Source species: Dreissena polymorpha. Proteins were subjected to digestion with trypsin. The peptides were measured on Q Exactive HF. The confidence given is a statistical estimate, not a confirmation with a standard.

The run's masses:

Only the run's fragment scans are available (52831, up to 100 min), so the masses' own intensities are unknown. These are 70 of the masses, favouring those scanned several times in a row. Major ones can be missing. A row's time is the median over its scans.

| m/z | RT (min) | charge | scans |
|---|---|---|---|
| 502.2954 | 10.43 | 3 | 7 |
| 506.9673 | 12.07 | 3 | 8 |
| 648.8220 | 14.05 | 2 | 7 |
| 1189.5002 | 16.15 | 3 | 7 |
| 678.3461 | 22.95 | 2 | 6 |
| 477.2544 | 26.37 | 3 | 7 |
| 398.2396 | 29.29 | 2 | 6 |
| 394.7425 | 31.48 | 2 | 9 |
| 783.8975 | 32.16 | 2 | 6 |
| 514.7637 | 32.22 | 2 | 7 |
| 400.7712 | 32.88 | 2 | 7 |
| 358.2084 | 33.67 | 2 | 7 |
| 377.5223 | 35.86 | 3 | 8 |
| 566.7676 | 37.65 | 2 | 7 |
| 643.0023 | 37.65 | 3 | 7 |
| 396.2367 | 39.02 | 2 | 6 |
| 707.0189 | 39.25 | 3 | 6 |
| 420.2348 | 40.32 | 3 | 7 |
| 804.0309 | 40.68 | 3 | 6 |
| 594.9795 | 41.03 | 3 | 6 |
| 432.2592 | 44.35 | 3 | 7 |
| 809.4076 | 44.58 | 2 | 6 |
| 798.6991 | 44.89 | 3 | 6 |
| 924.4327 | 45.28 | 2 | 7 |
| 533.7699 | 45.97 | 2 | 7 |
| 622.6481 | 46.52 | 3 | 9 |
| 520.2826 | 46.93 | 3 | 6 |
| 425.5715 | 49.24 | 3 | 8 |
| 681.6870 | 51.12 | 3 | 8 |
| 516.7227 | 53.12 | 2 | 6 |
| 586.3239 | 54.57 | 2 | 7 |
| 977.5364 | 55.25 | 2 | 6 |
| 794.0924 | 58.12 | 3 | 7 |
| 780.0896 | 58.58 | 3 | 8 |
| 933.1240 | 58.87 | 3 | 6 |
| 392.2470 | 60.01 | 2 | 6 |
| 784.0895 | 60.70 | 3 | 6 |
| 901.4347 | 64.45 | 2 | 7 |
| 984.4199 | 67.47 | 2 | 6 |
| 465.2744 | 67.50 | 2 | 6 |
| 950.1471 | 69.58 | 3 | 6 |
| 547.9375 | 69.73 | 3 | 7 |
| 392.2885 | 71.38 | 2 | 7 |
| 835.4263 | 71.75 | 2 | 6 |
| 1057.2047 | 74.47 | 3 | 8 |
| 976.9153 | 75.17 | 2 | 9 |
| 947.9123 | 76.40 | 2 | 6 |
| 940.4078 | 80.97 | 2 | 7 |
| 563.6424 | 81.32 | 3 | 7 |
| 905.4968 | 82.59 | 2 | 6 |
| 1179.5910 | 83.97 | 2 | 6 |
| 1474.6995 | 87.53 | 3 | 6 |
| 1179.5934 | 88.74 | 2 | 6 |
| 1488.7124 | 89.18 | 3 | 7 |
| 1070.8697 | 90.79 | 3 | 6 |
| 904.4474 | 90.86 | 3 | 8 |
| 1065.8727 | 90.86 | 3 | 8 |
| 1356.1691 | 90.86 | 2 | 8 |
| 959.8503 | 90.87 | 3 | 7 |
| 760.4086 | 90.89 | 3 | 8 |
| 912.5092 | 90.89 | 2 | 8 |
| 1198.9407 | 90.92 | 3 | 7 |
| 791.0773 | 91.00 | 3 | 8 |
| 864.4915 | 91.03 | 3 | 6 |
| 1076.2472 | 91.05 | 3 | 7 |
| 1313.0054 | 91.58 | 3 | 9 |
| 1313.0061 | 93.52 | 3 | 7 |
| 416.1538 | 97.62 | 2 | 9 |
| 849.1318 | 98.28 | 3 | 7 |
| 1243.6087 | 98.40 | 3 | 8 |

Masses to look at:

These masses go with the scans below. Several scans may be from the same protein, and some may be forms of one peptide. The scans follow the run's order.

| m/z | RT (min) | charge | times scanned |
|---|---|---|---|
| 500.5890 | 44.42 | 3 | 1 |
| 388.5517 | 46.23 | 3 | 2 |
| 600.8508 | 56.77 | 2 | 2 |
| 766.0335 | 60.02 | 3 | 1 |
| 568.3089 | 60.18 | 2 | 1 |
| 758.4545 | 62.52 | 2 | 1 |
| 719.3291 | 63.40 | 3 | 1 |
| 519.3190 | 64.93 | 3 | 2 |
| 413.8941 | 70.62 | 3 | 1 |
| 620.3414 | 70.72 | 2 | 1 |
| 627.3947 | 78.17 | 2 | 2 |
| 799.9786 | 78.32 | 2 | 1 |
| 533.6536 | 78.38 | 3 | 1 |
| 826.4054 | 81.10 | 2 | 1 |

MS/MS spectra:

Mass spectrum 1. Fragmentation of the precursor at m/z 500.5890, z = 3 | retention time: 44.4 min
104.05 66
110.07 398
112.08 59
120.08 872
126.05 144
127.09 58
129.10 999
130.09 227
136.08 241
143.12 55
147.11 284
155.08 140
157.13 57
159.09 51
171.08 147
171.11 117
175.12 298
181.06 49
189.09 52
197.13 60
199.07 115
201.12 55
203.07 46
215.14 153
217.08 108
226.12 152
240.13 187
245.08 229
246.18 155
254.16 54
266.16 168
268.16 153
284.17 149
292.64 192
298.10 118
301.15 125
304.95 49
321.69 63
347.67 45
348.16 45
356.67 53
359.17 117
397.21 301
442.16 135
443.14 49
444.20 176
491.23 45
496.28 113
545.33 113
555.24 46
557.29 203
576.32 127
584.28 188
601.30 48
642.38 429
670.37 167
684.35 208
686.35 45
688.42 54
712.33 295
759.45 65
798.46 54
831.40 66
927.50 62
Candidate: QSDEIEKILC(cam)HK
Conf.: 99%
From: Actin-related protein 2/3 complex subunit 4 (DPMN_120424, A0A9D4GJS2)
Fragment matches:
| m/z | ion |
|---|---|
| 110.07 | immonium H |
| 129.10 | y1-H2O |
| 130.09 | y1-NH3 |
| 147.11 | y1 |
| 199.07 | b2-NH3 |
| 266.16 | y2-H2O |
| 284.17 | y2 |
| 442.16 | b4-H2O |
| 443.14 | b4-NH3 |
| 444.20 | y3 |
| 555.24 | b5-H2O |
| 557.29 | y4 |
| 576.32 | y9-H2O²⁺ |
| 670.37 | y5 |
| 686.35 | y11²⁺ |
| 798.46 | y6 |
| 927.50 | y7 |

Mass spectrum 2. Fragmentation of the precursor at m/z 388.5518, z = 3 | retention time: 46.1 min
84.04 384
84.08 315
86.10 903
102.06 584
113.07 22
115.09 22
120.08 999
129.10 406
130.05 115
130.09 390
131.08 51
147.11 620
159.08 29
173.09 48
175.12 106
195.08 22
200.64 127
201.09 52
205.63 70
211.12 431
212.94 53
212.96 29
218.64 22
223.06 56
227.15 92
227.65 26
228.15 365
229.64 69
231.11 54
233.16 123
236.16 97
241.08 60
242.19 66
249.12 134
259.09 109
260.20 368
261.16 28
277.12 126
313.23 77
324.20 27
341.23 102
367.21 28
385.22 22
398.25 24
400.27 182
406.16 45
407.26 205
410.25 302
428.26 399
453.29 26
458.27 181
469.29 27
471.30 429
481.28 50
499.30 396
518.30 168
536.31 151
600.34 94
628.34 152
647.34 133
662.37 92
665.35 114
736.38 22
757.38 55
Candidate: ARLSAEEFLK
Conf.: 99%
From: Actin-related protein 2/3 complex subunit 4 (DPMN_120424, A0A9D4GJS2)
Fragment matches:
| m/z | ion |
|---|---|
| 84.04 | immonium E-H2O |
| 84.08 | immonium K-NH3 |
| 86.10 | immonium L/I |
| 102.06 | immonium E |
| 120.08 | immonium F |
| 129.10 | y1-H2O |
| 130.09 | y1-NH3 |
| 131.08 | SA-CO internal |
| 147.11 | y1 |
| 159.08 | SA internal |
| 173.09 | AE-CO internal |
| 201.09 | AE internal |
| 205.63 | b4-H2O²⁺ |
| 211.12 | b2-NH3 |
| 228.15 | b2 |
| 233.16 | FL-CO internal |
| 241.08 | EE-H2O internal |
| 242.19 | y2-H2O |
| 249.12 | EF-CO internal |
| 259.09 | EE internal |
| 260.20 | y2 |
| 261.16 | FL internal |
| 277.12 | EF internal |
| 313.23 | a3 |
| 324.20 | b3-NH3 |
| 341.23 | b3 |
| 400.27 | a4 |
| 406.16 | EEF internal |
| 407.26 | y3 |
| 410.25 | b4-H2O |
| 428.26 | b4 |
| 471.30 | a5 |
| 481.28 | b5-H2O |
| 499.30 | b5 |
| 518.30 | y4-H2O |
| 536.31 | y4 |
| 628.34 | b6 |
| 647.34 | y5-H2O |
| 665.35 | y5 |
| 736.38 | y6 |
| 757.38 | b7 |

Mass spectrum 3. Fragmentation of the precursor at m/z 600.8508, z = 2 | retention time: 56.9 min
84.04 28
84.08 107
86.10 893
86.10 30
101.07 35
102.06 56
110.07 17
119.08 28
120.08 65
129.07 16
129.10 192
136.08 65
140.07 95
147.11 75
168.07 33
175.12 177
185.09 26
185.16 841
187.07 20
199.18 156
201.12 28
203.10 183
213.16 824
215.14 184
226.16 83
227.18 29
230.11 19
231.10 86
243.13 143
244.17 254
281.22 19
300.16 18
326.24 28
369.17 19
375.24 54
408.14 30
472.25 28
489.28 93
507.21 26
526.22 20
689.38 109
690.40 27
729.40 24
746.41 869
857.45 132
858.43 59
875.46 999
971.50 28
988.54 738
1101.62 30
Candidate: VLIEGSINSLR
Conf.: 99%
From: Actin-related protein 2/3 complex subunit 4 (DPMN_120424, A0A9D4GJS2)
Fragment matches:
| m/z | ion |
|---|---|
| 84.04 | immonium E-H2O |
| 86.10 | immonium L/I |
| 102.06 | immonium E |
| 175.12 | y1 |
| 185.16 | a2 |
| 187.07 | EG internal |
| 199.18 | LI-CO internal |
| 201.12 | SI internal |
| 213.16 | b2 |
| 215.14 | IE-CO internal |
| 227.18 | LI internal |
| 243.13 | IE internal |
| 300.16 | IEG internal |
| 326.24 | b3 |
| 375.24 | y3 |
| 472.25 | y4-NH3 |
| 489.28 | y4 |
| 689.38 | y6 |
| 729.40 | y7-NH3 |
| 746.41 | y7 |
| 857.45 | y8-H2O |
| 858.43 | y8-NH3 |
| 875.46 | y8 |
| 971.50 | y9-NH3 |
| 988.54 | y9 |
| 1101.62 | y10 |

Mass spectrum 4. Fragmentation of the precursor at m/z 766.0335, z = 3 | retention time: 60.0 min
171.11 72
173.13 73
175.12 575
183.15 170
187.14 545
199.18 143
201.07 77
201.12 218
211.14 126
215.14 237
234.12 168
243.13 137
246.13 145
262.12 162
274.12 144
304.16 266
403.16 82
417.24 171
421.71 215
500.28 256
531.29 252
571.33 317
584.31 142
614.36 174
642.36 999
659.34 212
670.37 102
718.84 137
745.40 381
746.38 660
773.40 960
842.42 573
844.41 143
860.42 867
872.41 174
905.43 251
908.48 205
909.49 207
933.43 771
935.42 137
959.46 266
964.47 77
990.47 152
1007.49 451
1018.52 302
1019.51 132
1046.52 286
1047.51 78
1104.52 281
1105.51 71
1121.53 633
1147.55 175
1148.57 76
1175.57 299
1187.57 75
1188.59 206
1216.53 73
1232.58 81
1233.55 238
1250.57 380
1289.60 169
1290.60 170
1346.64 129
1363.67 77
Candidate: RTLEAAMC(cam)LENFNSQNIER
Conf.: 99%
From: Actin-related protein 2/3 complex subunit 4 (DPMN_120424, A0A9D4GJS2)
Fragment matches:
| m/z | ion |
|---|---|
| 175.12 | y1 |
| 187.14 | TL-CO internal |
| 215.14 | TL internal |
| 234.12 | NF-CO internal |
| 243.13 | LE internal |
| 246.13 | C(cam)L-CO internal |
| 262.12 | NF internal |
| 274.12 | C(cam)L internal |
| 304.16 | y2 |
| 403.16 | C(cam)LE internal |
| 417.24 | y3 |
| 421.71 | y7-H2O²⁺ |
| 500.28 | b4 |
| 531.29 | y4 |
| 571.33 | b5 |
| 614.36 | a6 |
| 642.36 | b6 |
| 659.34 | y5 |
| 718.84 | b12²⁺ |
| 745.40 | a7 |
| 746.38 | y6 |
| 773.40 | b7 |
| 842.42 | y7-H2O |
| 860.42 | y7 |
| 905.43 | a8 |
| 933.43 | b8 |
| 990.47 | y8-NH3 |
| 1007.49 | y8 |
| 1018.52 | a9 |
| 1046.52 | b9 |
| 1104.52 | y9-NH3 |
| 1121.53 | y9 |
| 1175.57 | b10 |
| 1232.58 | y10-H2O |
| 1233.55 | y10-NH3 |
| 1250.57 | y10 |
| 1289.60 | b11 |
| 1290.60 | b11 isotope |
| 1346.64 | y11-NH3 |
| 1363.67 | y11 |

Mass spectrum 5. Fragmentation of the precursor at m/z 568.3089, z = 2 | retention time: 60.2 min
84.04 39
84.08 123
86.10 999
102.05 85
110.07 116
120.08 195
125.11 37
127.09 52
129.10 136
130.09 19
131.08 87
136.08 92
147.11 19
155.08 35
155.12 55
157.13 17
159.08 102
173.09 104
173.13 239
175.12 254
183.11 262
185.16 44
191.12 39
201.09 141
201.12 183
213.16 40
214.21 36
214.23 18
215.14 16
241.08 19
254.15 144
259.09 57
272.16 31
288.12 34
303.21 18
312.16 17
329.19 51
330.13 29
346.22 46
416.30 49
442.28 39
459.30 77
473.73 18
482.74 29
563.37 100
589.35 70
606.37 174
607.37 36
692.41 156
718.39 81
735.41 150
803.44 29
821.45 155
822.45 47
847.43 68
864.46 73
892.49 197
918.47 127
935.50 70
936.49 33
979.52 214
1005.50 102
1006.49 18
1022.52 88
Candidate: LSAEEFLK(carb)R
Conf.: 90%
From: Actin-related protein 2/3 complex subunit 4 (DPMN_120424, A0A9D4GJS2)
Fragment matches:
| m/z | ion |
|---|---|
| 84.04 | immonium E-H2O |
| 86.10 | immonium L/I |
| 102.05 | immonium E |
| 120.08 | immonium F |
| 131.08 | SA-CO internal |
| 159.08 | SA internal |
| 173.09 | AE-CO internal |
| 173.13 | a2 |
| 175.12 | y1 |
| 183.11 | b2-H2O |
| 201.09 | AE internal |
| 201.12 | b2 |
| 254.15 | b3-H2O |
| 272.16 | b3 |
| 288.12 | SAE internal |
| 329.19 | y2-NH3 |
| 330.13 | AEE internal |
| 346.22 | y2 |
| 442.28 | y3-NH3 |
| 459.30 | y3 |
| 589.35 | y4-NH3 |
| 606.37 | y4 |
| 718.39 | y5-NH3 |
| 735.41 | y5 |
| 847.43 | y6-NH3 |
| 864.46 | y6 |
| 918.47 | y7-NH3 |
| 935.50 | y7 |
| 1005.50 | y8-NH3 |
| 1022.52 | y8 |

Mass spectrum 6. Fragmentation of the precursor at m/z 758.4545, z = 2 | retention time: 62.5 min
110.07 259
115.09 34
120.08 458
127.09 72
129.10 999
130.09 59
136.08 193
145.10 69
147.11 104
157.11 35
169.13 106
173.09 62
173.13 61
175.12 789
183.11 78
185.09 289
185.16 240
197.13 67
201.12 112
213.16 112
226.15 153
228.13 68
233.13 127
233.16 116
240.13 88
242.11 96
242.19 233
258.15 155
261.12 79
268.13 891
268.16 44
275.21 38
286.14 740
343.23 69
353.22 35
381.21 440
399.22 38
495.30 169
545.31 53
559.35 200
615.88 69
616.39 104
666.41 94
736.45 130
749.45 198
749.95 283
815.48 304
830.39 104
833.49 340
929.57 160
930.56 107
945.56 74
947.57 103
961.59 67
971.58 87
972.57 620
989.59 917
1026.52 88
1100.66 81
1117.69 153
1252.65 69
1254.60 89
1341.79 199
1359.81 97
Candidate: (ac)-AATLKPYLTAIRR
Conf.: 99%
From: Actin-related protein 2/3 complex subunit 4 (DPMN_120424, A0A9D4GJS2)
Fragment matches:
| m/z | ion |
|---|---|
| 136.08 | immonium Y |
| 145.10 | AT-CO internal |
| 157.11 | y1-H2O |
| 173.09 | AT internal |
| 175.12 | y1 |
| 185.09 | b2 |
| 226.15 | KP internal |
| 233.13 | PY-CO internal |
| 242.19 | LK internal |
| 258.15 | a3 |
| 261.12 | PY internal |
| 268.13 | b3-H2O |
| 286.14 | b3 |
| 343.23 | TLK internal |
| 381.21 | b4-H2O |
| 399.22 | b4 |
| 495.30 | y8²⁺ |
| 559.35 | y9²⁺ |
| 615.88 | y10²⁺ |
| 616.39 | y5 |
| 666.41 | y11²⁺ |
| 749.45 | parent-H2O²⁺ |
| 749.95 | parent-NH3²⁺ |
| 971.58 | y8-H2O |
| 972.57 | y8-NH3 |
| 989.59 | y8 |
| 1100.66 | y9-NH3 |
| 1117.69 | y9 |
| 1341.79 | b12 |

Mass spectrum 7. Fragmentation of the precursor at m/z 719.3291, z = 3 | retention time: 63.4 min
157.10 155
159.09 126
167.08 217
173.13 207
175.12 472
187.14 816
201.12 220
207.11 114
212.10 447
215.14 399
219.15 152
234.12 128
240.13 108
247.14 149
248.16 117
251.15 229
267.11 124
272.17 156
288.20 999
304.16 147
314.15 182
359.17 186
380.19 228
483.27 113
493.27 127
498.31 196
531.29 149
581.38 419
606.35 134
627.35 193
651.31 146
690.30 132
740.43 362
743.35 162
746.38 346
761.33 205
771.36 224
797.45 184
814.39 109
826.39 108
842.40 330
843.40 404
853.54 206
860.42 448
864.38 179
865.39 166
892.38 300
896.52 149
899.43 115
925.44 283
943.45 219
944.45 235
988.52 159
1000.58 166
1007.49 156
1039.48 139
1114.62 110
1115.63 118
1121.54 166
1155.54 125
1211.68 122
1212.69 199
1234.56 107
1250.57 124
Relative to scan 4, this peptide measures about 140.11 Da lighter. Recurring here: scan 4's y1, y2, y4, y6, y7, y8, y9 and y10.
Candidate: TLEAAM(ox)C(cam)LENFNSQNIER
Conf.: 99%
From: Actin-related protein 2/3 complex subunit 4 (DPMN_120424, A0A9D4GJS2)
Fragment matches:
| m/z | ion |
|---|---|
| 175.12 | y1 |
| 187.14 | a2 |
| 215.14 | b2 |
| 304.16 | y2 |
| 531.29 | y4 |
| 746.38 | y6 |
| 842.40 | y7-H2O |
| 843.40 | y7-NH3 |
| 860.42 | y7 |
| 1007.49 | y8 |
| 1121.54 | y9 |
| 1250.57 | y10 |
Probably mixed in: VFVHGC(cam)AATPNFLLEHLTK (3+, m/z 718.71): b2 247.14, y2 248.16, b4 483.27, y4 498.31, y6 740.43, b7 771.36, y8 1000.58, y10 1211.68

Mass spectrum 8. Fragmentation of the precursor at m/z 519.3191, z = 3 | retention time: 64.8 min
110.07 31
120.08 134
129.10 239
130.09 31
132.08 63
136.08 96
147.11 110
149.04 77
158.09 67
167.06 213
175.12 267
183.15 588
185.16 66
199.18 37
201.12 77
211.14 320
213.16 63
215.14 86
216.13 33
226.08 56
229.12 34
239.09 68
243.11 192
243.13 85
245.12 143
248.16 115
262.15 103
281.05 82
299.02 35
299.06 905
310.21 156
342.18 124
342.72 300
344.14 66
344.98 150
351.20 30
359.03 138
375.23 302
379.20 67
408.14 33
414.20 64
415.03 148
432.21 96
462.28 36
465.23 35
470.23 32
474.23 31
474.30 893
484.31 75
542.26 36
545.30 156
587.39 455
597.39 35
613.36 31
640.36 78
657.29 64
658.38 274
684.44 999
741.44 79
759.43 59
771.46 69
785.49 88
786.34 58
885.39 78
Candidate: SSKELLLTPIVISR
Conf.: 99%
From: Actin-related protein 2/3 complex subunit 4 (DPMN_120424, A0A9D4GJS2)
Fragment matches:
| m/z | ion |
|---|---|
| 158.09 | y1-NH3 |
| 175.12 | y1 |
| 183.15 | PI-CO internal |
| 185.16 | IV-CO internal |
| 201.12 | IS internal |
| 211.14 | PI internal |
| 213.16 | IV internal |
| 215.14 | LT internal |
| 216.13 | SK internal |
| 243.13 | EL internal |
| 245.12 | y2-NH3 |
| 262.15 | y2 |
| 310.21 | PIV internal |
| 342.72 | y6²⁺ |
| 375.23 | y3 |
| 414.20 | b4-H2O |
| 432.21 | b4 |
| 474.30 | y4 |
| 484.31 | KELL internal |
| 545.30 | b5 |
| 587.39 | y5 |
| 640.36 | b6-H2O |
| 658.38 | b6 |
| 684.44 | y6 |
| 771.46 | b7 |
| 785.49 | y7 |
Probably mixed in: NQVQTVVEDYMTK (3+, m/z 518.92): y1 147.11, b2 243.11, y2 248.16, b3 342.18, y3 379.20, b4 470.23, y4 542.26, y5 657.29, y6 786.34

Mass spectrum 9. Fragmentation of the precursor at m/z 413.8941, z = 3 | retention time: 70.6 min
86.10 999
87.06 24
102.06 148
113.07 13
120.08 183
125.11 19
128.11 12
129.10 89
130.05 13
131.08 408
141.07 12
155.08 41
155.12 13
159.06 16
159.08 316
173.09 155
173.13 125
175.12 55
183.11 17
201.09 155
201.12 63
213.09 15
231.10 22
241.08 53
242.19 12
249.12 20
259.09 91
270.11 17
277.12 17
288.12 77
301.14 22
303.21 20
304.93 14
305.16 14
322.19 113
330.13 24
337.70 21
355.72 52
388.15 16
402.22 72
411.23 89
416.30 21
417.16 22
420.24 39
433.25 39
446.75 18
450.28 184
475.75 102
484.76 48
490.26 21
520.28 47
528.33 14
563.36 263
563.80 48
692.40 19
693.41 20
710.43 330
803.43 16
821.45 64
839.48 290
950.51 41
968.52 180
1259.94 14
Relative to scan 5, this peptide measures about 104.06 Da heavier. Recurring here: scan 5's b2. Shifted by that mass: scan 5's y2 to 450.28 (y3 here), y3 to 563.36 (y4 here), y4 to 710.43 (y5 here), y5 to 839.48 (y6 here), y6 to 968.52 (y7 here).
Candidate: LSAEEFLKRF
Conf.: 99%
From: Actin-related protein 2/3 complex subunit 4 (DPMN_120424, A0A9D4GJS2)
Fragment matches:
| m/z | ion |
|---|---|
| 86.10 | immonium L/I |
| 102.06 | immonium E |
| 120.08 | immonium F |
| 131.08 | SA-CO internal |
| 141.07 | SA-H2O internal |
| 159.08 | SA internal |
| 173.09 | AE-CO internal |
| 173.13 | a2 |
| 183.11 | b2-H2O |
| 201.09 | AE internal |
| 201.12 | b2 |
| 231.10 | EE-CO internal |
| 241.08 | EE-H2O internal |
| 242.19 | LK internal |
| 249.12 | EF-CO internal |
| 259.09 | EE internal |
| 270.11 | SAE-H2O internal |
| 277.12 | EF internal |
| 288.12 | SAE internal |
| 305.16 | y2-NH3 |
| 322.19 | y2 |
| 330.13 | AEE internal |
| 355.72 | y5²⁺ |
| 411.23 | y6-H2O²⁺ |
| 417.16 | SAEE internal |
| 420.24 | y6²⁺ |
| 433.25 | y3-NH3 |
| 450.28 | y3 |
| 475.75 | y7-H2O²⁺ |
| 484.76 | y7²⁺ |
| 520.28 | y8²⁺ |
| 563.36 | y4 |
| 563.80 | y9²⁺ |
| 693.41 | y5-NH3 |
| 710.43 | y5 |
| 839.48 | y6 |
| 950.51 | y7-H2O |
| 968.52 | y7 |

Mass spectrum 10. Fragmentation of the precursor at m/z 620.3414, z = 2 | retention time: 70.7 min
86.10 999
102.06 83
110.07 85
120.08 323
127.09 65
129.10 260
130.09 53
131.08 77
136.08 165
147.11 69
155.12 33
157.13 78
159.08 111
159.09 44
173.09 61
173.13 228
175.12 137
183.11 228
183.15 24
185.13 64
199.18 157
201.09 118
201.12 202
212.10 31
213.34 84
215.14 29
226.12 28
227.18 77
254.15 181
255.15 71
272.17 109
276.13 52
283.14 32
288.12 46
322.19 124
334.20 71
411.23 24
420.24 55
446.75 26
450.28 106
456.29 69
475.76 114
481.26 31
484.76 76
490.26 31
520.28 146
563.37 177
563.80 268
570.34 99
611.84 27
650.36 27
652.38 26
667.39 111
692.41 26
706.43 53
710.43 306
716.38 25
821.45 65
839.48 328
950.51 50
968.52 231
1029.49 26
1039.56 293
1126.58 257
Same neutral mass as scan 9, in a different charge state and at about the same time. Shared peaks include that scan's y4, y5, y6, y6²⁺, y7, y7²⁺, y8²⁺ and y9²⁺.
Candidate: LSAEEFLKRF
Conf.: 99%
From: Actin-related protein 2/3 complex subunit 4 (DPMN_120424, A0A9D4GJS2)
Fragment matches:
| m/z | ion |
|---|---|
| 86.10 | immonium L/I |
| 102.06 | immonium E |
| 120.08 | immonium F |
| 131.08 | SA-CO internal |
| 159.08 | SA internal |
| 173.09 | AE-CO internal |
| 173.13 | a2 |
| 183.11 | b2-H2O |
| 201.09 | AE internal |
| 201.12 | b2 |
| 254.15 | b3-H2O |
| 288.12 | SAE internal |
| 322.19 | y2 |
| 411.23 | y6-H2O²⁺ |
| 420.24 | y6²⁺ |
| 450.28 | y3 |
| 475.76 | y7-H2O²⁺ |
| 484.76 | y7²⁺ |
| 520.28 | y8²⁺ |
| 563.37 | y4 |
| 563.80 | y9²⁺ |
| 611.84 | parent-NH3²⁺ |
| 710.43 | y5 |
| 839.48 | y6 |
| 950.51 | y7-H2O |
| 968.52 | y7 |
| 1039.56 | y8 |
| 1126.58 | y9 |

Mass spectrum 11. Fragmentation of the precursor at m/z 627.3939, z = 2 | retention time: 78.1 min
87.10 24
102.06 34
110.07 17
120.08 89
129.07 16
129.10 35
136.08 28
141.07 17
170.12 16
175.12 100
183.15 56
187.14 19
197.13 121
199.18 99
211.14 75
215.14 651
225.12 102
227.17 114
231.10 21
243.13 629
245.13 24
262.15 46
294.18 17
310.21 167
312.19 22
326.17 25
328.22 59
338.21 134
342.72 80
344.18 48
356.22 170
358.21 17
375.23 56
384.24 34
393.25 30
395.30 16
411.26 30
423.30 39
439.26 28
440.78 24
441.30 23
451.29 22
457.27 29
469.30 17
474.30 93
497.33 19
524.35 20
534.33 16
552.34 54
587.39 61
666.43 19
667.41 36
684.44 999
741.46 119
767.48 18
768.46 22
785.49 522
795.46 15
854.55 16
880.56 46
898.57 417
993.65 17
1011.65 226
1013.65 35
Against scan 8, the neutral mass is about 302.16 Da lighter. Recurring here: that scan's y1, y2, y3, y4, y5, y6, y6²⁺ and y7. Shifted by that mass: that scan's b5 to 243.13 (b2 here), b6 to 356.22 (b3 here), b7 to 469.30 (b4 here).
Candidate: ELLLTPIVISR
Conf.: 99%
From: Actin-related protein 2/3 complex subunit 4 (DPMN_120424, A0A9D4GJS2)
Fragment matches:
| m/z | ion |
|---|---|
| 102.06 | a1 |
| 175.12 | y1 |
| 183.15 | PI-CO internal |
| 199.18 | LL-CO internal |
| 211.14 | PI internal |
| 215.14 | a2 |
| 225.12 | b2-H2O |
| 227.17 | LL internal |
| 243.13 | b2 |
| 245.13 | y2-NH3 |
| 262.15 | y2 |
| 294.18 | LTP-H2O internal |
| 310.21 | PIV internal |
| 312.19 | LTP internal |
| 328.22 | a3 |
| 338.21 | b3-H2O |
| 342.72 | y6²⁺ |
| 356.22 | b3 |
| 358.21 | y3-NH3 |
| 375.23 | y3 |
| 384.24 | y7-H2O²⁺ |
| 393.25 | y7²⁺ |
| 411.26 | TPIV internal |
| 423.30 | PIVI internal |
| 440.78 | y8-H2O²⁺ |
| 451.29 | b4-H2O |
| 469.30 | b4 |
| 474.30 | y4 |
| 497.33 | y9-H2O²⁺ |
| 552.34 | b5-H2O |
| 587.39 | y5 |
| 666.43 | y6-H2O |
| 684.44 | y6 |
| 767.48 | y7-H2O |
| 768.46 | y7-NH3 |
| 785.49 | y7 |
| 880.56 | y8-H2O |
| 898.57 | y8 |
| 993.65 | y9-H2O |
| 1011.65 | y9 |

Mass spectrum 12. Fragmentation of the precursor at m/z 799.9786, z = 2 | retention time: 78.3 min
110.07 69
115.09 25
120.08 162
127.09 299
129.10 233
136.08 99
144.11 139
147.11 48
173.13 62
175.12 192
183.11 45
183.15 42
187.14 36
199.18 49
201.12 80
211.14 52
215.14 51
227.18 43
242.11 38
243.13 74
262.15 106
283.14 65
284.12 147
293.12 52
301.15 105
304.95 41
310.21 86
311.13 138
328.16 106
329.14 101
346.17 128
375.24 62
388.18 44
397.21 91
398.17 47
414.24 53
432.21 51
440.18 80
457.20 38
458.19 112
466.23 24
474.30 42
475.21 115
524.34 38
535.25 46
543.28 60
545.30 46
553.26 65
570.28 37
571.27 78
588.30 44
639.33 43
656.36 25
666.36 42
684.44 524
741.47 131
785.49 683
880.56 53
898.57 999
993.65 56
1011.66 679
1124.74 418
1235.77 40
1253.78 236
Compared with scan 8, this peptide measures about 43.01 Da heavier. Recurring here: scan 8's y1, y2, y3, y4, y6 and y7. Moved by the same mass: scan 8's b4 to 475.21, b5 to 588.30.
Candidate: SSK(carb)ELLLTPIVISR
Conf.: 90%
From: Actin-related protein 2/3 complex subunit 4 (DPMN_120424, A0A9D4GJS2)
Fragment matches:
| m/z | ion |
|---|---|
| 173.13 | IS-CO internal |
| 175.12 | y1 |
| 183.11 | IS-H2O internal |
| 183.15 | PI-CO internal |
| 187.14 | LT-CO internal |
| 199.18 | LL-CO internal |
| 201.12 | IS internal |
| 211.14 | PI internal |
| 215.14 | LT internal |
| 227.18 | LL internal |
| 243.13 | EL internal |
| 262.15 | y2 |
| 283.14 | K(carb)E-H2O internal |
| 301.15 | K(carb)E internal |
| 310.21 | PIV internal |
| 328.16 | b3-H2O |
| 329.14 | b3-NH3 |
| 346.17 | b3 |
| 375.24 | y3 |
| 388.18 | SK(carb)E internal |
| 414.24 | K(carb)EL internal |
| 457.20 | b4-H2O |
| 458.19 | b4-NH3 |
| 474.30 | y4 |
| 475.21 | b4 |
| 570.28 | b5-H2O |
| 571.27 | b5-NH3 |
| 588.30 | b5 |
| 684.44 | y6 |
| 785.49 | y7 |
| 880.56 | y8-H2O |
| 898.57 | y8 |
| 993.65 | y9-H2O |
| 1011.66 | y9 |
| 1124.74 | y10 |
| 1235.77 | y11-H2O |
| 1253.78 | y11 |

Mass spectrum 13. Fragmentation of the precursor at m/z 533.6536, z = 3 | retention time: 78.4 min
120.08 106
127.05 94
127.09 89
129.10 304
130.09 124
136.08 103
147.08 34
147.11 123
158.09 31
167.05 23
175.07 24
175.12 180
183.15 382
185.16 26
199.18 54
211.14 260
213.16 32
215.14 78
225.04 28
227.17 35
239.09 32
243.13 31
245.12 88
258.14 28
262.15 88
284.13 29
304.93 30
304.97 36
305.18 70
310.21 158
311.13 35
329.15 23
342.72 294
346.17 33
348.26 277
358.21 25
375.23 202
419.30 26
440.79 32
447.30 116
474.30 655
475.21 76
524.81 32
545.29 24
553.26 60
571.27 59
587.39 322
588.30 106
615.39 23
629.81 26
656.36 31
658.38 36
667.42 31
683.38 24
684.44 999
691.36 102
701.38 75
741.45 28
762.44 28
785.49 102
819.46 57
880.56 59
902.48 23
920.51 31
The same neutral mass as scan 12, in a different charge state and at about the same time. The peaks in common include scan 12's b4, b5, y1, y2, y3, y4, y6 and y7.
Candidate: SSK(carb)ELLLTPIVISR
Conf.: 85%
Other candidates: none of these (15%)
From: Actin-related protein 2/3 complex subunit 4 (DPMN_120424, A0A9D4GJS2)
Fragment matches:
| m/z | ion |
|---|---|
| 147.08 | a2 |
| 158.09 | y1-NH3 |
| 175.07 | b2 |
| 175.12 | y1 |
| 183.15 | PI-CO internal |
| 185.16 | IV-CO internal |
| 199.18 | LL-CO internal |
| 211.14 | PI internal |
| 213.16 | IV internal |
| 215.14 | LT internal |
| 227.17 | LL internal |
| 243.13 | EL internal |
| 245.12 | y2-NH3 |
| 262.15 | y2 |
| 310.21 | PIV internal |
| 329.15 | b3-NH3 |
| 342.72 | y6²⁺ |
| 346.17 | b3 |
| 358.21 | y3-NH3 |
| 375.23 | y3 |
| 440.79 | y8-H2O²⁺ |
| 474.30 | y4 |
| 475.21 | b4 |
| 571.27 | b5-NH3 |
| 587.39 | y5 |
| 588.30 | b5 |
| 684.44 | y6 |
| 701.38 | b6 |
| 785.49 | y7 |
| 880.56 | y8-H2O |

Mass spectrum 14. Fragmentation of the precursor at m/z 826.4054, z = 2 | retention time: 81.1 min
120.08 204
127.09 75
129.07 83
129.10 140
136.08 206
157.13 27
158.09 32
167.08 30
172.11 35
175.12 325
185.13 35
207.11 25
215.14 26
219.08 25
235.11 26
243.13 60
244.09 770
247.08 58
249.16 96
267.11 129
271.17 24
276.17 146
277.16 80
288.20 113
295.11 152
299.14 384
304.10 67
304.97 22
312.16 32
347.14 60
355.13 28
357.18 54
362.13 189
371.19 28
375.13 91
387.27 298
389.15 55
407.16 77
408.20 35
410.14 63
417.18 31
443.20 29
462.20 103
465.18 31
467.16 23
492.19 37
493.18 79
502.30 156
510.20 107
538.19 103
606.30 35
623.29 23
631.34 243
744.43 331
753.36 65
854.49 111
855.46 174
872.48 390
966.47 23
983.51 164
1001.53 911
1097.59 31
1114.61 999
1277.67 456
Candidate: unknown

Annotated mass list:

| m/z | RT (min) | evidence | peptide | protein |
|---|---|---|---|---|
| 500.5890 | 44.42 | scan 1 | QSDEIEKILC(cam)HK | Actin-related protein 2/3 complex subunit 4 (A0A9D4GJS2) |
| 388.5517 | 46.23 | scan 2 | ARLSAEEFLK | Actin-related protein 2/3 complex subunit 4 (A0A9D4GJS2) |
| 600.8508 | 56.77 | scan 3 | VLIEGSINSLR | Actin-related protein 2/3 complex subunit 4 (A0A9D4GJS2) |
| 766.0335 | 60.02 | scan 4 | RTLEAAMC(cam)LENFNSQNIER | Actin-related protein 2/3 complex subunit 4 (A0A9D4GJS2) |
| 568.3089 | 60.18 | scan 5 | LSAEEFLK(carb)R | Actin-related protein 2/3 complex subunit 4 (A0A9D4GJS2) |
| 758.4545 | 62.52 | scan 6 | (ac)-AATLKPYLTAIRR | Actin-related protein 2/3 complex subunit 4 (A0A9D4GJS2) |
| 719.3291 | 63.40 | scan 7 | TLEAAM(ox)C(cam)LENFNSQNIER | Actin-related protein 2/3 complex subunit 4 (A0A9D4GJS2) |
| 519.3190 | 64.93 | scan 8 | SSKELLLTPIVISR | Actin-related protein 2/3 complex subunit 4 (A0A9D4GJS2) |
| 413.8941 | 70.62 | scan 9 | LSAEEFLKRF | Actin-related protein 2/3 complex subunit 4 (A0A9D4GJS2) |
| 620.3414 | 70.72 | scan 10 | LSAEEFLKRF | Actin-related protein 2/3 complex subunit 4 (A0A9D4GJS2) |
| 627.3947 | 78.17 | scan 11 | ELLLTPIVISR | Actin-related protein 2/3 complex subunit 4 (A0A9D4GJS2) |
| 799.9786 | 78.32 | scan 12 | SSK(carb)ELLLTPIVISR | Actin-related protein 2/3 complex subunit 4 (A0A9D4GJS2) |
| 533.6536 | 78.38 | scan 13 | SSK(carb)ELLLTPIVISR | Actin-related protein 2/3 complex subunit 4 (A0A9D4GJS2) |
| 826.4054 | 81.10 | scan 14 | unknown | - |

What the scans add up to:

- Scans 1, 2, 3, 4, 5, 6, 7, 8, 9, 10, 11, 12 and 13: 10 peptides of Actin-related protein 2/3 complex subunit 4 (DPMN_120424, A0A9D4GJS2). These scans cover residues 2-32, 42-55, 61-71, 78-89 and 157-168 of its 168 residues.